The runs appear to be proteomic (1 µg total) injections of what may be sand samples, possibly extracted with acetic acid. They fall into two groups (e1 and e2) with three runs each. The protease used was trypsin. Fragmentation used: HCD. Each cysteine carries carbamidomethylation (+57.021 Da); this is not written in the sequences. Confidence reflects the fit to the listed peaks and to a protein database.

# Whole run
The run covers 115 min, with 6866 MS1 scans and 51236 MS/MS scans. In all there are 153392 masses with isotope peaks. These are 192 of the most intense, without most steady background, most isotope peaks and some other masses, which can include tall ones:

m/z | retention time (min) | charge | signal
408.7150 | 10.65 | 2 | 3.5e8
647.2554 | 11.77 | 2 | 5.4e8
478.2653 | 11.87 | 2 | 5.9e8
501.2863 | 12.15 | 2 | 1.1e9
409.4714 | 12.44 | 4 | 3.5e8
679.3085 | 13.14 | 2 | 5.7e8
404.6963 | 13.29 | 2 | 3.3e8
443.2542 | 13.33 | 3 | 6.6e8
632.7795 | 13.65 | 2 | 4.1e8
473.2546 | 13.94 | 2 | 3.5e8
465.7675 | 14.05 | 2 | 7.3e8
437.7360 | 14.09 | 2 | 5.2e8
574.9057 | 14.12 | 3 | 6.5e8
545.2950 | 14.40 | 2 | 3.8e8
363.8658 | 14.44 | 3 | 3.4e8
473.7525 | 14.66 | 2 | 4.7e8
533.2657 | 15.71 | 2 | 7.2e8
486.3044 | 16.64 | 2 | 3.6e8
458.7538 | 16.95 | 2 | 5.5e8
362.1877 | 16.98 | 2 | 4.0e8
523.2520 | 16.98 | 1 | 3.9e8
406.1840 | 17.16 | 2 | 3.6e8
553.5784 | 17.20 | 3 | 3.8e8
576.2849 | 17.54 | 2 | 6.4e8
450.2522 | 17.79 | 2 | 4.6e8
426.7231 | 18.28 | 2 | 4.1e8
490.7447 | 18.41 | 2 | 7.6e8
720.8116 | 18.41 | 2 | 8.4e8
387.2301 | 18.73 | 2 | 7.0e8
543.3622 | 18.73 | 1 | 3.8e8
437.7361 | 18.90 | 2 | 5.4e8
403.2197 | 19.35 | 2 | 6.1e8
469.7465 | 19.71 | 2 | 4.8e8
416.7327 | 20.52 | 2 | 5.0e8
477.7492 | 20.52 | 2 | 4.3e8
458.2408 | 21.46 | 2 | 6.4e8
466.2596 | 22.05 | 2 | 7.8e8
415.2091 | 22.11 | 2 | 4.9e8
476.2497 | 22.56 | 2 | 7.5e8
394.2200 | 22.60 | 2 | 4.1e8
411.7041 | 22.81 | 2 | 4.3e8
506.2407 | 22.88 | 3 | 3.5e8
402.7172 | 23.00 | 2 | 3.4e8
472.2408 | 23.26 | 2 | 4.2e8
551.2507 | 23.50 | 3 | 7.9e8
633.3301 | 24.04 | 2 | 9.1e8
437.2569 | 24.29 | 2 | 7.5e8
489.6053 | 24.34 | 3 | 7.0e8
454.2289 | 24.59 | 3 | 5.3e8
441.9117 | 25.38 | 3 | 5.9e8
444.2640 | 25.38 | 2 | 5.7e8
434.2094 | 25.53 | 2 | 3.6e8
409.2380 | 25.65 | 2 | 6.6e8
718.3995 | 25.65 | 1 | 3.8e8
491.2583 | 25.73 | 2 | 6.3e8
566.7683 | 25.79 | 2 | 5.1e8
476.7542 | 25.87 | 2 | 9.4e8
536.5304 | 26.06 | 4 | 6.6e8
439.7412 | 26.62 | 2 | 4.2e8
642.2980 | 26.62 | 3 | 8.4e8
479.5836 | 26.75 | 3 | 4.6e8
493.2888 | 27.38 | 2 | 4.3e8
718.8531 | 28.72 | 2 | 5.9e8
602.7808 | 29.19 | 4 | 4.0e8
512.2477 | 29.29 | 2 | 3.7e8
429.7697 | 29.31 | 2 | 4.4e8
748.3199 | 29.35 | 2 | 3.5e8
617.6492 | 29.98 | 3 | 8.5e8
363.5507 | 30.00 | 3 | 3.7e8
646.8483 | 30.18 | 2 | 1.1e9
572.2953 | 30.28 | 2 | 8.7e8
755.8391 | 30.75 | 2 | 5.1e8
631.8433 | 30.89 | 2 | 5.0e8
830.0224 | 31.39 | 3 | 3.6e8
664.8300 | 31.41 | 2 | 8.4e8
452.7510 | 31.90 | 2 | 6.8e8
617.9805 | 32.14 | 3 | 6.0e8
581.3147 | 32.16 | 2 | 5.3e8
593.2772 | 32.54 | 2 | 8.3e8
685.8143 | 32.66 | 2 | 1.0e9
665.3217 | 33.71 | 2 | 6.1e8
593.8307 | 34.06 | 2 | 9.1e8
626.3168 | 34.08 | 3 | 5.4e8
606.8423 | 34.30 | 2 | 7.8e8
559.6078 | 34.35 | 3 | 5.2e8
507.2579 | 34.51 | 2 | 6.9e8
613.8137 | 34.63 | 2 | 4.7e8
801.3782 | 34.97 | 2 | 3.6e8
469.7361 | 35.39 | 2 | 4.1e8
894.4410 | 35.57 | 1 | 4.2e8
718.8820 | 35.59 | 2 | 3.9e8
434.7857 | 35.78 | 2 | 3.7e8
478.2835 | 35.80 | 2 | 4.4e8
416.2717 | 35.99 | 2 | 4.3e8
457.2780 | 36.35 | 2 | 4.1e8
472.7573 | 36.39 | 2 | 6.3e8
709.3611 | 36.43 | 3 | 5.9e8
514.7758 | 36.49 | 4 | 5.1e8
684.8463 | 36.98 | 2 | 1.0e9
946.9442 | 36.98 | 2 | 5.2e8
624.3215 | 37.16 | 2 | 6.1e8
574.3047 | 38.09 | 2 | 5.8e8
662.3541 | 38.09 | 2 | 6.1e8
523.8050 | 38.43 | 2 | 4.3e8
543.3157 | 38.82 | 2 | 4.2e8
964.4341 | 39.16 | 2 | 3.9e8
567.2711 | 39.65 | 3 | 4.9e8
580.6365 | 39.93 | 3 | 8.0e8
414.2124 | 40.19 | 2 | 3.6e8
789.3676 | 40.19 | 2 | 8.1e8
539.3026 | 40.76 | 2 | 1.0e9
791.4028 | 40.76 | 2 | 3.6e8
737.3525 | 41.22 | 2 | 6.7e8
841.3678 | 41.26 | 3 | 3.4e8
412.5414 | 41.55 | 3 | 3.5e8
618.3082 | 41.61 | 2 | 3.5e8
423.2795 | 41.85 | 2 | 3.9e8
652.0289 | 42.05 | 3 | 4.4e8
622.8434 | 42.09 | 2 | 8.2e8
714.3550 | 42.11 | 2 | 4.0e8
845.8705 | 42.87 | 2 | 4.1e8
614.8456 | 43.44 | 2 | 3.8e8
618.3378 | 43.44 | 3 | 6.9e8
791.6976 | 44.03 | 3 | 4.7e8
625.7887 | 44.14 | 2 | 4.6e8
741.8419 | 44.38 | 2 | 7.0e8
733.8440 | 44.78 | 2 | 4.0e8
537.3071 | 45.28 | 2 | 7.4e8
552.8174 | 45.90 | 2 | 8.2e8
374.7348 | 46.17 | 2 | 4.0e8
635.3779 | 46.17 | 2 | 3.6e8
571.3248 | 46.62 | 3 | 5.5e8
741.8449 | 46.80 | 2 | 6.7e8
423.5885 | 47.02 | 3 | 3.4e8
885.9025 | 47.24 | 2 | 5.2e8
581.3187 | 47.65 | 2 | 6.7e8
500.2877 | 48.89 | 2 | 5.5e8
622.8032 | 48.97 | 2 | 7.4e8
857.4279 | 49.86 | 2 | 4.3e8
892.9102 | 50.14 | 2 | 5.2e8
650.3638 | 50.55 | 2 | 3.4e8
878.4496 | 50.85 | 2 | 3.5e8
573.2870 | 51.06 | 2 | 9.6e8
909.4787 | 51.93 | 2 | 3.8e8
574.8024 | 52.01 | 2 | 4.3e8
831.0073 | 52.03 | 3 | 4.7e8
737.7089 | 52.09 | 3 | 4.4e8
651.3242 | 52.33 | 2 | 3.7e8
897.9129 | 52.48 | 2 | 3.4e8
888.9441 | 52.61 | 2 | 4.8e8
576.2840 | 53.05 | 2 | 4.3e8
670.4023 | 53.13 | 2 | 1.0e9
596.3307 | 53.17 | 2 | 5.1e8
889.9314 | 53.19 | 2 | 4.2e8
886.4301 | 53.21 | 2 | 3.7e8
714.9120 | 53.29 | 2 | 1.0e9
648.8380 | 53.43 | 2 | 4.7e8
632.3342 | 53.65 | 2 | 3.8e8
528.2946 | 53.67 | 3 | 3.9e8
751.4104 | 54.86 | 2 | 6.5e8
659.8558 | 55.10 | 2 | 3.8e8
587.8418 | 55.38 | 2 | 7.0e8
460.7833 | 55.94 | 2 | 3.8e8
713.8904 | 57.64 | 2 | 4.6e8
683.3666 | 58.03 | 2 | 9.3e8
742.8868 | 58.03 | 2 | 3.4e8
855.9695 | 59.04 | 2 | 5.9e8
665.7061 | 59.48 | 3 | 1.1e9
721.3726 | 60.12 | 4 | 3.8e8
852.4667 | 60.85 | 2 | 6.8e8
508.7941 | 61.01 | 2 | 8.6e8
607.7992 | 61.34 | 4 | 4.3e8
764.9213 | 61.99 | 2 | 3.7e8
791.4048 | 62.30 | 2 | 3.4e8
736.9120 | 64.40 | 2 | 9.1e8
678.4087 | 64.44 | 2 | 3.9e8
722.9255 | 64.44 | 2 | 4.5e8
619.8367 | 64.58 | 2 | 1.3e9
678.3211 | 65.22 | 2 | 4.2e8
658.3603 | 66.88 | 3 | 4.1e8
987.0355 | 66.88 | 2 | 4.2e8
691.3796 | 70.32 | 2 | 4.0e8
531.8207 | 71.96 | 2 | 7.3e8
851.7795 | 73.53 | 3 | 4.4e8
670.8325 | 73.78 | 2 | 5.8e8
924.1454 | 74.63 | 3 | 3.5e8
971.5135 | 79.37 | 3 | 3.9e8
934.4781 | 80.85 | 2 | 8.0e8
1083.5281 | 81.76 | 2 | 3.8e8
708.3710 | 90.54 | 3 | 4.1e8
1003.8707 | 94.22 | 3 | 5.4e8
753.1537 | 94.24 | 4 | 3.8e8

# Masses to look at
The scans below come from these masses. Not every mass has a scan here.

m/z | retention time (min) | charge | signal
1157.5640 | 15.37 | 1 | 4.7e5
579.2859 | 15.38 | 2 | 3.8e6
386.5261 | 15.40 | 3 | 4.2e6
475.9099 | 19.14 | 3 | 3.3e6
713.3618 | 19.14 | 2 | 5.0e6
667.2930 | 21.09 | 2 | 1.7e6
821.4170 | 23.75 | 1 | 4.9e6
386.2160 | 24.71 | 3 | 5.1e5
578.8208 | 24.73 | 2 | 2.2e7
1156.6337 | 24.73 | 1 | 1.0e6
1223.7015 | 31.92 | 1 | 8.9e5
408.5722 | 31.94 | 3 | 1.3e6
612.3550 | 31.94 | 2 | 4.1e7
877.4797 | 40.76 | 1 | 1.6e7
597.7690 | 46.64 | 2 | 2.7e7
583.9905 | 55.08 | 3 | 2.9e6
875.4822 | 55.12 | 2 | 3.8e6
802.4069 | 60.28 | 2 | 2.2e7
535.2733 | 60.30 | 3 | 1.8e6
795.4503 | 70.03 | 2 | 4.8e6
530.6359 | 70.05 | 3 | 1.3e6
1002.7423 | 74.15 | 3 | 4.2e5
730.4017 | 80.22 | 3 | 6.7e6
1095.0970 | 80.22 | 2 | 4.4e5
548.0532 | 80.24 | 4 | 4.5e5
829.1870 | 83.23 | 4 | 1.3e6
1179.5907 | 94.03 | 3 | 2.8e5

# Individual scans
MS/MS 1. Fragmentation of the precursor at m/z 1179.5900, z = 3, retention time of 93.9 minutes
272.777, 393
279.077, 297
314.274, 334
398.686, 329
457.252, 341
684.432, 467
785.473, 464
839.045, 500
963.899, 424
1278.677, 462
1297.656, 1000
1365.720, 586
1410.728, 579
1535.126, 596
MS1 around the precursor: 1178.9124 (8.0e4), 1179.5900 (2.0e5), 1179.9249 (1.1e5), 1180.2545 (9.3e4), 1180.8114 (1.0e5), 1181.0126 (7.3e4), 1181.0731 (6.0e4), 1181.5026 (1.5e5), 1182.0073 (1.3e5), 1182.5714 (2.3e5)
Possible peptides:
- KPDGSGDAVFYGSFLAGLTSGAASSFCVTPLDVIK as its M+2 isotope (confidence 0.60)
Peak assignments: 684.432 = y6; 785.473 = y7; 1278.677 = y11; 1365.720 = y12

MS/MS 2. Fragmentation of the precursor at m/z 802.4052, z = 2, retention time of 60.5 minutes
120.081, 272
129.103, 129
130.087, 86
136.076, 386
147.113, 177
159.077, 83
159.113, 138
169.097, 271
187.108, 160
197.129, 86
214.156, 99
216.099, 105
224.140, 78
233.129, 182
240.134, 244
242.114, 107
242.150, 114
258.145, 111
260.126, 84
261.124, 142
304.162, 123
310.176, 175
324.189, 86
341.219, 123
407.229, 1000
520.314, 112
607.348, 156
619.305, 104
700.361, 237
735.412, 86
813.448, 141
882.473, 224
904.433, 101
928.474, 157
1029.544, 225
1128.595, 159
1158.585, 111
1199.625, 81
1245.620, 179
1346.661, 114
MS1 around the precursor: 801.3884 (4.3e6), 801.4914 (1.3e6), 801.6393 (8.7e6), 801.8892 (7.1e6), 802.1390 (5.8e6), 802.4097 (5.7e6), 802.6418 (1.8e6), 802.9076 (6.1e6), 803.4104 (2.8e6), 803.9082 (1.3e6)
Possible peptides:
- VSATSEFFQSLPYK (confidence 0.99)
Peak assignments: 120.081 = F immonium; 129.103 = y1-18; 130.087 = y1-17; 136.076 = Y immonium; 147.113 = y1; 159.077 = internal-SA; 159.113 = a2; 169.097 = b2-18; 187.108 = b2; 216.099 = internal-QS; 233.129 = internal-PY-28; 240.134 = b3-18; 242.114 = internal-SAT-18; 258.145 = b3; 260.126 = internal-SAT; 261.124 = internal-PY; 310.176 = y2; 407.229 = y3; 520.314 = y4; 607.348 = y5; 735.412 = y6; 882.473 = y7; 1029.544 = y8; 1158.585 = y9; 1245.620 = y10; 1346.661 = y11

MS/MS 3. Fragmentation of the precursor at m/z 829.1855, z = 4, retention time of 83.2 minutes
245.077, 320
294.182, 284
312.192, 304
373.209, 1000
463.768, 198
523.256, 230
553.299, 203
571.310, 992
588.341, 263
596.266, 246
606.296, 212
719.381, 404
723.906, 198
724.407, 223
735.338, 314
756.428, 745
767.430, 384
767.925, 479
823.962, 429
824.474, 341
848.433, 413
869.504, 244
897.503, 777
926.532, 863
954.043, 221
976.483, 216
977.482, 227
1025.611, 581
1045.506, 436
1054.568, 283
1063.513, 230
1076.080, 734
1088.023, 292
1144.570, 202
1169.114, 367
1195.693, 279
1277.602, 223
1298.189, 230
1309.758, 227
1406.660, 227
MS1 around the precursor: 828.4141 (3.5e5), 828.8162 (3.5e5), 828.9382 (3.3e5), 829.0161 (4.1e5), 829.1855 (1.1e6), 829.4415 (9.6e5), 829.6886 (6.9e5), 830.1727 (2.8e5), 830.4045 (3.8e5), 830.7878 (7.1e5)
Possible peptides:
- IPLTYMEQSVDELFLSHNGIVGLGKPTPEK as its M+1 isotope (confidence 0.85)
- PILTYMEQSVDELFLSHNGIVGLGKPTPEK as its M+1 isotope (confidence 0.10)
The order of two neighbouring residues is in doubt.
Peak assignments for the first candidate: 245.077 = internal-DE; 294.182 = internal-PLT-18; 312.192 = internal-PLT; 373.209 = y3; 463.768 = y9^2; 553.299 = y5-18; 571.310 = y5; 588.341 = b5; 606.296 = internal-PLTYM; 719.381 = b6; 723.906 = y14^2; 724.407 = y14^2 iso1; 735.338 = internal-PLTYME; 756.428 = y7; 767.430 = y15^2; 767.925 = y15^2 iso1; 823.962 = y16^2; 848.433 = b7; 869.504 = y8; 897.503 = y17^2; 926.532 = y9; 954.043 = y18^2; 976.483 = b8; 977.482 = b8 iso1; 1025.611 = y10; 1045.506 = b9-18; 1063.513 = b9; 1076.080 = y20^2; 1088.023 = b19^2; 1144.570 = b20^2; 1169.114 = y22^2; 1195.693 = y12; 1277.602 = b11; 1309.758 = y13; 1406.660 = b12

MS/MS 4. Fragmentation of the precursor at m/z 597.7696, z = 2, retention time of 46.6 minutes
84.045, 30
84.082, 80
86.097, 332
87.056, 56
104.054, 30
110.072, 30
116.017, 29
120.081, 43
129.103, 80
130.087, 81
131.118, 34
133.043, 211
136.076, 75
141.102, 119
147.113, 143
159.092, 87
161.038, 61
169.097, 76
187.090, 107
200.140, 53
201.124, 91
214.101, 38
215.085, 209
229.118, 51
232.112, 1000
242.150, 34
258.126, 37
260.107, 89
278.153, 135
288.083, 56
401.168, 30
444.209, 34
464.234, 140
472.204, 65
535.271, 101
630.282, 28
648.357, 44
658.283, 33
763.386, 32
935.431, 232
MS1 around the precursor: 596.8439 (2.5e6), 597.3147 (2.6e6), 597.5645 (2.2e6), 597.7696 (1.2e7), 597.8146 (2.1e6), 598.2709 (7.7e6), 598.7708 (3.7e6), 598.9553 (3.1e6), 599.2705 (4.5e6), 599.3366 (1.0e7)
Possible peptides:
- CVGDDIAWMK (confidence 0.99)
Peak assignments: 84.082 = K-17 immonium; 86.097 = L/I immonium; 104.054 = M immonium; 129.103 = y1-18; 130.087 = y1-17; 133.043 = a1; 147.113 = y1; 159.092 = W immonium; 201.124 = internal-DI-28; 229.118 = internal-DI; 232.112 = a2; 258.126 = internal-AW; 260.107 = b2; 278.153 = y2; 288.083 = internal-GDD; 401.168 = internal-GDDI; 464.234 = y3; 535.271 = y4; 648.357 = y5; 763.386 = y6; 935.431 = y8

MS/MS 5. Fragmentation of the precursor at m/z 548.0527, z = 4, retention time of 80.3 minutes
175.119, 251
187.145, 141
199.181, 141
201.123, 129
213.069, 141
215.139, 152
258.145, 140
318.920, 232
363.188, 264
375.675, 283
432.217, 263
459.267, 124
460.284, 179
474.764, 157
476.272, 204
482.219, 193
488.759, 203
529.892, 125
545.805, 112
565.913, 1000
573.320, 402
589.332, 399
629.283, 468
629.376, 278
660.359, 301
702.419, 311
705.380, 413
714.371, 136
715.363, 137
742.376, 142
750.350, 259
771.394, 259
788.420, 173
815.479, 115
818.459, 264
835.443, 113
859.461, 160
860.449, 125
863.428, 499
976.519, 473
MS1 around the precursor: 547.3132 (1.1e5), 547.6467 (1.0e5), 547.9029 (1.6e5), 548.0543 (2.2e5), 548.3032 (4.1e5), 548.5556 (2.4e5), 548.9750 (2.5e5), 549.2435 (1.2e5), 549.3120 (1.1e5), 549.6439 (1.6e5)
Possible peptides:
- PSEHIADLLIQLAQSPLSEK (confidence 0.90)
Peak assignments: 258.145 = y2-18; 363.188 = y3; 375.675 = b7^2; 432.217 = b8^2; 476.272 = y4; 488.759 = b9^2; 573.320 = y5; 660.359 = y6; 750.350 = b7; 771.394 = y7-17; 788.420 = y7; 859.461 = y8; 863.428 = b8; 976.519 = b9

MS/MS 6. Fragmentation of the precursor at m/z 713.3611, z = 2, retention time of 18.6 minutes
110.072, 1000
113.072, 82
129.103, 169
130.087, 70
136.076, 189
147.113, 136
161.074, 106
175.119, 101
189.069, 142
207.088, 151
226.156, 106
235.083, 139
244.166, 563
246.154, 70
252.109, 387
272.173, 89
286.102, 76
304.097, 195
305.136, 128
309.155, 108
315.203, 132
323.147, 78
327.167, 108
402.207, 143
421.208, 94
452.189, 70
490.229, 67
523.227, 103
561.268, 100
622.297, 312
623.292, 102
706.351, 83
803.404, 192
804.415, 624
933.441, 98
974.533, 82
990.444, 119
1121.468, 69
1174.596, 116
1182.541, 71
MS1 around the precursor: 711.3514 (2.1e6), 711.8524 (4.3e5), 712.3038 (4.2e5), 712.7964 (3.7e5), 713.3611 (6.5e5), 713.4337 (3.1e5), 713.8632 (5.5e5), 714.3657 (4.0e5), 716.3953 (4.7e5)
Possible peptides:
- HNAEAVPTQYAPK (confidence 0.99)
Peak assignments: 110.072 = H immonium; 129.103 = y1-18; 130.087 = y1-17; 136.076 = Y immonium; 147.113 = y1; 226.156 = y2-18; 235.083 = b2-17; 244.166 = y2; 252.109 = b2; 305.136 = b3-18; 309.155 = internal-PTQ-18; 315.203 = y3; 323.147 = b3; 327.167 = internal-PTQ; 452.189 = b4; 490.229 = internal-PTQY; 523.227 = b5; 561.268 = internal-PTQYA; 622.297 = b6; 974.533 = y9

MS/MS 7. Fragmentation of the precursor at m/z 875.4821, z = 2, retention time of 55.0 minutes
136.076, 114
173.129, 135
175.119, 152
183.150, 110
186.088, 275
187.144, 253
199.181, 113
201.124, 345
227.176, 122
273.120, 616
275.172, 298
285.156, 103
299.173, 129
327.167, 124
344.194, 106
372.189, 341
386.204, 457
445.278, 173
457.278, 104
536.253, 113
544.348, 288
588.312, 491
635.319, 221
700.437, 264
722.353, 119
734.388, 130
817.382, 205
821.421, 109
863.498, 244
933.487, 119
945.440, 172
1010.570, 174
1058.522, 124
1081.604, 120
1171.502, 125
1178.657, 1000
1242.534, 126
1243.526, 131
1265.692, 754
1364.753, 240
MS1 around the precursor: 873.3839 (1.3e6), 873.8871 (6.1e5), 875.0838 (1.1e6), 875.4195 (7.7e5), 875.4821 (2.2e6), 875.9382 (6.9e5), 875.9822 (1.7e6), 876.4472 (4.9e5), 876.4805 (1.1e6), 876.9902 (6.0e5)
Possible peptides:
- ISGQVSPAFYGVVQAVK (confidence 0.99)
Peak assignments: 136.076 = Y immonium; 173.129 = a2; 186.088 = internal-GQ; 201.124 = b2; 273.120 = internal-SGQ; 285.156 = internal-GQV; 299.173 = internal-VQA; 372.189 = internal-SGQV; 386.204 = b4; 445.278 = y4; 536.253 = internal-PAFYG; 544.348 = y5; 635.319 = internal-PAFYGV; 700.437 = y7; 863.498 = y8; 1010.570 = y9; 1081.604 = y10; 1178.657 = y11; 1265.692 = y12; 1364.753 = y13

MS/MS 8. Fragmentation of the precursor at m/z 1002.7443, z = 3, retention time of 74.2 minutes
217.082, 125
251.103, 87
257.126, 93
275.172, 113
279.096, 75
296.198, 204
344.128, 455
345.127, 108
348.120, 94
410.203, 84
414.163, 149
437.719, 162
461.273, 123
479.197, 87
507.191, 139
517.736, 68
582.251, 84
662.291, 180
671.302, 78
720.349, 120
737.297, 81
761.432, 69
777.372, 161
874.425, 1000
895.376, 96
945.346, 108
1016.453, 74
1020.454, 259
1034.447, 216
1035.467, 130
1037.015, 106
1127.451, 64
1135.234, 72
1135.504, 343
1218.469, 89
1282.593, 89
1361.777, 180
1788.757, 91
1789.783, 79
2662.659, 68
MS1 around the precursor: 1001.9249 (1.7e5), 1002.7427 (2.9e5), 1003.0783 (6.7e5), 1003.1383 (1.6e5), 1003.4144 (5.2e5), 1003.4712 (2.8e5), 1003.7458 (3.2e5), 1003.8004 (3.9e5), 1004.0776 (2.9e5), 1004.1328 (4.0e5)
Possible peptides:
- DYSACSNFCIPMDYFTCPGGSDSVAGK (confidence 0.90)
Peak assignments: 251.103 = a2; 275.172 = y3; 279.096 = b2; 344.128 = internal-PMD; 348.120 = b3-18; 414.163 = internal-PGGSD; 437.719 = y10^2; 461.273 = y5; 507.191 = internal-PMDY; 517.736 = y11^2; 720.349 = y8; 777.372 = y9; 874.425 = y10; 945.346 = b8; 1016.453 = y11-18; 1034.447 = y11; 1135.504 = y12; 1218.469 = b10; 1282.593 = y13; 1788.757 = y17

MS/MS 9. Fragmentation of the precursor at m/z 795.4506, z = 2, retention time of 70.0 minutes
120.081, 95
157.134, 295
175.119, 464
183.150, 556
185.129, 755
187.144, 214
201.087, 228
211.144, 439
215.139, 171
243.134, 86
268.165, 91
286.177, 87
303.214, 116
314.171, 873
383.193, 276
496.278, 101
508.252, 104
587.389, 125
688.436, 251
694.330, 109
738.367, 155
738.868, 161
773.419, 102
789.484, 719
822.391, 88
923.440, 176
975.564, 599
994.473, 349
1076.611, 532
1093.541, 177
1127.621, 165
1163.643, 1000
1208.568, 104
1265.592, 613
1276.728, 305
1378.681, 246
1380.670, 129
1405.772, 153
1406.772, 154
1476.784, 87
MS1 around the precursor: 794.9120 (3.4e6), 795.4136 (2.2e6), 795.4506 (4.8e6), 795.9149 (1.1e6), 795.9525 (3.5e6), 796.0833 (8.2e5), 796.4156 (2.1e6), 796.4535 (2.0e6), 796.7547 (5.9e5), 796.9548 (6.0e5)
Possible peptides:
- IAELSTWTTSLLVR (confidence 0.99)
Peak assignments: 157.134 = a2; 175.119 = y1; 185.129 = b2; 201.087 = internal-AE; 215.139 = internal-EL-28; 243.134 = internal-EL; 286.177 = a3; 314.171 = b3; 496.278 = b5-18; 587.389 = y5; 688.436 = y6; 789.484 = y7; 975.564 = y8; 1076.611 = y9; 1163.643 = y10; 1276.728 = y11; 1405.772 = y12; 1406.772 = y12 iso1
Likely co-fragmented peptide: LPIGDVATQWFADR (2+, m/z 794.91): 211.144 = b2; 508.252 = y4; 694.330 = y5; 822.391 = y6; 923.440 = y7; 994.473 = y8; 1093.541 = y9; 1208.568 = y10; 1265.592 = y11; 1378.681 = y12

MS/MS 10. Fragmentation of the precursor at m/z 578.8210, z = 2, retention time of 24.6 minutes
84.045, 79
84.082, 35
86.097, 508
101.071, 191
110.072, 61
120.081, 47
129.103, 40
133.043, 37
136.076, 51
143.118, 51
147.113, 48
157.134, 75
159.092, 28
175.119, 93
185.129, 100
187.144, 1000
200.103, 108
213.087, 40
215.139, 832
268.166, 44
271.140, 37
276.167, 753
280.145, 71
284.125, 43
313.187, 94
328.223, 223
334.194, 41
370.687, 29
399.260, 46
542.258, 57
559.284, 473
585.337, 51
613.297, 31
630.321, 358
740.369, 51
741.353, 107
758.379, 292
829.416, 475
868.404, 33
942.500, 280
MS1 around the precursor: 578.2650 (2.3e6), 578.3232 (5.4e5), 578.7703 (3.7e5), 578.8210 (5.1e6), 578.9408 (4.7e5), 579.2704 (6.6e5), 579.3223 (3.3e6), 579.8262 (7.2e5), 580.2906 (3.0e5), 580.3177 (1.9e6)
Possible peptides:
- TLLAQAPADTR (confidence 0.99)
Peak assignments: 84.045 = Q-17 immonium; 86.097 = L/I immonium; 101.071 = Q immonium; 157.134 = internal-LA-28; 175.119 = y1; 185.129 = internal-LA; 187.144 = a2; 200.103 = internal-AQ; 215.139 = b2; 271.140 = y5-18^2; 276.167 = y2; 280.145 = y5^2; 284.125 = internal-PAD; 313.187 = internal-LAQ; 328.223 = b3; 370.687 = y7-18^2; 399.260 = b4; 542.258 = y5-17; 559.284 = y5; 613.297 = y6-17; 630.321 = y6; 740.369 = y7-18; 741.353 = y7-17; 758.379 = y7; 829.416 = y8; 942.500 = y9

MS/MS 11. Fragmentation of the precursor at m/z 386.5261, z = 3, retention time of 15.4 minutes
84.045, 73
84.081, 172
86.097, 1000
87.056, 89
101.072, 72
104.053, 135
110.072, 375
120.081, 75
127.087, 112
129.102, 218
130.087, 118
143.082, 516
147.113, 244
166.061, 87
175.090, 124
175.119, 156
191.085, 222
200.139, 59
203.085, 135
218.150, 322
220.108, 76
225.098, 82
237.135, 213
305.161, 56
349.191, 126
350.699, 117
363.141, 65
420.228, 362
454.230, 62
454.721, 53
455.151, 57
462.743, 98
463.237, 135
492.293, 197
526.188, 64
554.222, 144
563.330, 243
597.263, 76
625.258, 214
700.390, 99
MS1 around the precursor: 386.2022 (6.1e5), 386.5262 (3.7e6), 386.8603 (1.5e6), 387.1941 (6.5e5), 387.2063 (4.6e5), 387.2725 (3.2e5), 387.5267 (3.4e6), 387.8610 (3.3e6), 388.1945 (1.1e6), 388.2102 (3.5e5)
Possible peptides:
- VHSDDAIAMAK (confidence 0.99)
Peak assignments: 84.081 = K-17 immonium; 86.097 = L/I immonium; 104.053 = M immonium; 110.072 = H immonium; 129.102 = y1-18; 130.087 = y1-17; 147.113 = y1; 175.090 = internal-AM-28; 200.139 = y2-18; 203.085 = internal-AM; 218.150 = y2; 225.098 = internal-HS; 237.135 = b2; 349.191 = y3; 420.228 = y4; 455.151 = internal-HSDD; 554.222 = b5; 597.263 = a6; 625.258 = b6

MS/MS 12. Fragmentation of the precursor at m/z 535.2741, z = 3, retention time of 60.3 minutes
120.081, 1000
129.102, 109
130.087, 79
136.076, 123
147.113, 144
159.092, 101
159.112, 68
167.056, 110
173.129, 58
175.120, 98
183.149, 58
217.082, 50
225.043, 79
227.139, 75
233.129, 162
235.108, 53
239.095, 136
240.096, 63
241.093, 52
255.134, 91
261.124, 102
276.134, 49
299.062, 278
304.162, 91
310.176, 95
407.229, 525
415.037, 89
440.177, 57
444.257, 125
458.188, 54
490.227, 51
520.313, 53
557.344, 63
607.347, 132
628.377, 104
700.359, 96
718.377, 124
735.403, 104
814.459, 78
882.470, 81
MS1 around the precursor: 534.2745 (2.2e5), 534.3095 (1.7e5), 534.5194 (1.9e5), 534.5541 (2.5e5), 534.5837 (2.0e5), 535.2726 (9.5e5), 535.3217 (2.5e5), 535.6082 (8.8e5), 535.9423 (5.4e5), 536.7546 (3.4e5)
The same neutral mass as scan 2, in a different charge state and at about the same time. Shared peaks include scan 2's y1, y2, y3, y4, y5, y6 and y7.
Possible peptides:
- VSATSEFFQSLPYK (confidence 0.99)
Peak assignments: 120.081 = F immonium; 129.102 = y1-18; 130.087 = y1-17; 136.076 = Y immonium; 147.113 = y1; 159.112 = a2; 217.082 = internal-SE; 233.129 = internal-PY-28; 261.124 = internal-PY; 276.134 = internal-FQ; 310.176 = y2; 407.229 = y3; 520.313 = y4; 607.347 = y5; 718.377 = y6-17; 735.403 = y6; 882.470 = y7

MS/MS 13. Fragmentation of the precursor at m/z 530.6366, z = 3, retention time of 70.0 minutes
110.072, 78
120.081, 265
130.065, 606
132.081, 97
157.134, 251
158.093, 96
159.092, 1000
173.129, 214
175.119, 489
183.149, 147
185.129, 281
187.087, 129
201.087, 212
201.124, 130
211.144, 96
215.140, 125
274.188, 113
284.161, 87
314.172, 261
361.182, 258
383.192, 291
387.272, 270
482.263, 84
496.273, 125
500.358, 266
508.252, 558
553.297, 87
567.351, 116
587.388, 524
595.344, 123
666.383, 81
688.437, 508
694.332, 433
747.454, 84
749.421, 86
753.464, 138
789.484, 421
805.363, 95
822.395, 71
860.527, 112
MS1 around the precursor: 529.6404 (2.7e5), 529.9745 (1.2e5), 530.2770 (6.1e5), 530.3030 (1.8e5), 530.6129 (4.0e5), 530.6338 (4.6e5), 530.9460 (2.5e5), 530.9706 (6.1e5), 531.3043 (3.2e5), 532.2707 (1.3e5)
The same neutral mass as scan 9, at another charge and at about the same time. Shared peaks include that scan's b2, b3, y1, y5, y6 and y7.
Possible peptides:
- IAELSTWTTSLLVR (confidence 0.99)
Peak assignments: 157.134 = a2; 158.093 = y1-17; 159.092 = W immonium; 173.129 = internal-LS-28; 175.119 = y1; 185.129 = b2; 201.087 = internal-AE; 201.124 = internal-LS; 274.188 = y2; 314.172 = b3; 387.272 = y3; 496.273 = b5-18; 500.358 = y4; 587.388 = y5; 688.437 = y6; 789.484 = y7
Likely co-fragmented peptide: LPIGDVATQWFADR (3+, m/z 530.28): 211.144 = b2; 361.182 = y3; 508.252 = y4; 595.344 = b6; 666.383 = b7; 694.332 = y5; 822.395 = y6

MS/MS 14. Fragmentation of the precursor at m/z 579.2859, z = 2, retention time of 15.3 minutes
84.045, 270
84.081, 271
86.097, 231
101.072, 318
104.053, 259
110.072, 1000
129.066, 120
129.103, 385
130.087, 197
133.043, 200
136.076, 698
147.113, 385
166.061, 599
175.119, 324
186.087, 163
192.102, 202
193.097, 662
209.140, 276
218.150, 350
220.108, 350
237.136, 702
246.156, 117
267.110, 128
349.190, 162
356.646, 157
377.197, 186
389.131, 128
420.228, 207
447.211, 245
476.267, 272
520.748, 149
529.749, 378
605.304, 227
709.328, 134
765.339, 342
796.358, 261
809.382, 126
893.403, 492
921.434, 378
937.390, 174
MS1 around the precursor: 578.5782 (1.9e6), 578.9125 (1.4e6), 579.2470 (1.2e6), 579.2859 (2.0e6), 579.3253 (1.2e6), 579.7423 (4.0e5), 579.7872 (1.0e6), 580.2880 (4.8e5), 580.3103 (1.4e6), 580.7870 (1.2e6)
The same neutral mass as scan 11, in a different charge state and at about the same time. Shared peaks include that scan's b2, y1, y2, y3 and y4.
Possible peptides:
- VHSDDAIAMAK (confidence 0.99)
Peak assignments: 84.081 = K-17 immonium; 86.097 = L/I immonium; 104.053 = M immonium; 110.072 = H immonium; 129.103 = y1-18; 130.087 = y1-17; 147.113 = y1; 209.140 = a2; 218.150 = y2; 237.136 = b2; 349.190 = y3; 389.131 = internal-SDDA; 420.228 = y4; 520.748 = y10-18^2; 529.749 = y10^2; 809.382 = b8; 921.434 = y9
Likely co-fragmented peptide: HECAGTGQGACEVMAR (3+, m/z 578.58): 175.119 = y1; 246.156 = y2; 267.110 = b2; 377.197 = y3; 476.267 = y4; 605.304 = y5; 765.339 = y6; 893.403 = y8

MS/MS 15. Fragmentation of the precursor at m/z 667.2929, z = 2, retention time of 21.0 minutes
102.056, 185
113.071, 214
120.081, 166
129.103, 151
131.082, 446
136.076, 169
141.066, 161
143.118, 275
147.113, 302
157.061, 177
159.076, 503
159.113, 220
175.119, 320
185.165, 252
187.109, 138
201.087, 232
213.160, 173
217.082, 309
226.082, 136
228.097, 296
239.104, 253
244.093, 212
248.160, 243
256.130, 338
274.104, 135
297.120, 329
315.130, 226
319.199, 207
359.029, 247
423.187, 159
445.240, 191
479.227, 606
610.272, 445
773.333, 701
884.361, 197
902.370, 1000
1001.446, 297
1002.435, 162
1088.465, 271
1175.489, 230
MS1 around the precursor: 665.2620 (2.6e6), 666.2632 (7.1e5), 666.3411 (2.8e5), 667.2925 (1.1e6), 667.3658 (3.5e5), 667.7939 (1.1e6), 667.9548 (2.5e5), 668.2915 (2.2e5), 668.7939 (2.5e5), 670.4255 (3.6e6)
Possible peptides:
- ASSSVEYMCATK (confidence 0.99)
Peak assignments: 102.056 = E immonium; 129.103 = y1-18; 131.082 = a2; 136.076 = Y immonium; 141.066 = b2-18; 147.113 = y1; 159.076 = b2; 159.113 = internal-SV-28; 187.109 = internal-SV; 228.097 = b3-18; 248.160 = y2; 315.130 = b4-18; 319.199 = y3; 479.227 = y4; 610.272 = y5; 773.333 = y6; 884.361 = y7-18; 902.370 = y7; 1001.446 = y8; 1088.465 = y9; 1175.489 = y10

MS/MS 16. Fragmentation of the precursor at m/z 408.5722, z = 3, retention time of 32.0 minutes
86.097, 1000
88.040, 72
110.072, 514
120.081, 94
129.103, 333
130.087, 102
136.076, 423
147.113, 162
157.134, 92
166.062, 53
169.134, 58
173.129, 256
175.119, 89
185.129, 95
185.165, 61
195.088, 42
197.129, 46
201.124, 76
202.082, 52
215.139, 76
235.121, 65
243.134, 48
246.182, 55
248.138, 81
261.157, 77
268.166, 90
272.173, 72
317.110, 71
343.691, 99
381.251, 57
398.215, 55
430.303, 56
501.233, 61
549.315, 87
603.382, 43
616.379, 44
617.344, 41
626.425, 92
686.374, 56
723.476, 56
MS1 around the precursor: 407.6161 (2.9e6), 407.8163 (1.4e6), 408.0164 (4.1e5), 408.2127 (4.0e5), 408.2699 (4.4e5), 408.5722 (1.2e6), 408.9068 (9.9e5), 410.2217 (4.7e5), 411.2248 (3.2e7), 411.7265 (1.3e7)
Possible peptides:
- LASNDPPVALVK (confidence 0.99)
Peak assignments: 86.097 = L/I immonium; 88.040 = D immonium; 129.103 = y1-18; 130.087 = y1-17; 147.113 = y1; 157.134 = a2; 185.129 = b2; 246.182 = y2; 268.166 = internal-PVA; 317.110 = internal-SND; 381.251 = internal-PVAL; 430.303 = y4; 501.233 = b5; 626.425 = y6; 723.476 = y7

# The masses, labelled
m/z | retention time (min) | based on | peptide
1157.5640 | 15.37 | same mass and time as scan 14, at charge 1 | VHSDDAIAMAK
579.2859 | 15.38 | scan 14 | VHSDDAIAMAK
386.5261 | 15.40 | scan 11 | VHSDDAIAMAK
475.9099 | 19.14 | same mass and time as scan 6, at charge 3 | HNAEAVPTQYAPK
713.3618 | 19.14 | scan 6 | HNAEAVPTQYAPK
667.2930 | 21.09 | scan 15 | ASSSVEYMCATK
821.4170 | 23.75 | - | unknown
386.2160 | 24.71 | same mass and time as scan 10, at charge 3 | TLLAQAPADTR
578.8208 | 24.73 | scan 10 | TLLAQAPADTR
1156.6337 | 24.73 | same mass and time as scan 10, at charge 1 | TLLAQAPADTR
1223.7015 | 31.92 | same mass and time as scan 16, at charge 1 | LASNDPPVALVK
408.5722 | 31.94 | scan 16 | LASNDPPVALVK
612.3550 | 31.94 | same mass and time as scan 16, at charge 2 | LASNDPPVALVK
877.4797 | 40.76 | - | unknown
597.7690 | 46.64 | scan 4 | CVGDDIAWMK
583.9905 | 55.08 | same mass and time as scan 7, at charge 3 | ISGQVSPAFYGVVQAVK
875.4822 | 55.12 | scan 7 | ISGQVSPAFYGVVQAVK
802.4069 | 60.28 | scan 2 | VSATSEFFQSLPYK
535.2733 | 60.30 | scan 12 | VSATSEFFQSLPYK
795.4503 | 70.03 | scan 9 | IAELSTWTTSLLVR
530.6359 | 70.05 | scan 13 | IAELSTWTTSLLVR
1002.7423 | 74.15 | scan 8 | DYSACSNFCIPMDYFTCPGGSDSVAGK
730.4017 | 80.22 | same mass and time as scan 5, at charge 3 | PSEHIADLLIQLAQSPLSEK
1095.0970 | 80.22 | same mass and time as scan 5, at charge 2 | PSEHIADLLIQLAQSPLSEK
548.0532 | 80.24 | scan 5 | PSEHIADLLIQLAQSPLSEK
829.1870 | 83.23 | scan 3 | IPLTYMEQSVDELFLSHNGIVGLGKPTPEK as its M+1 isotope
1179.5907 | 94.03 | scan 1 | KPDGSGDAVFYGSFLAGLTSGAASSFCVTPLDVIK as its M+2 isotope (uncertain)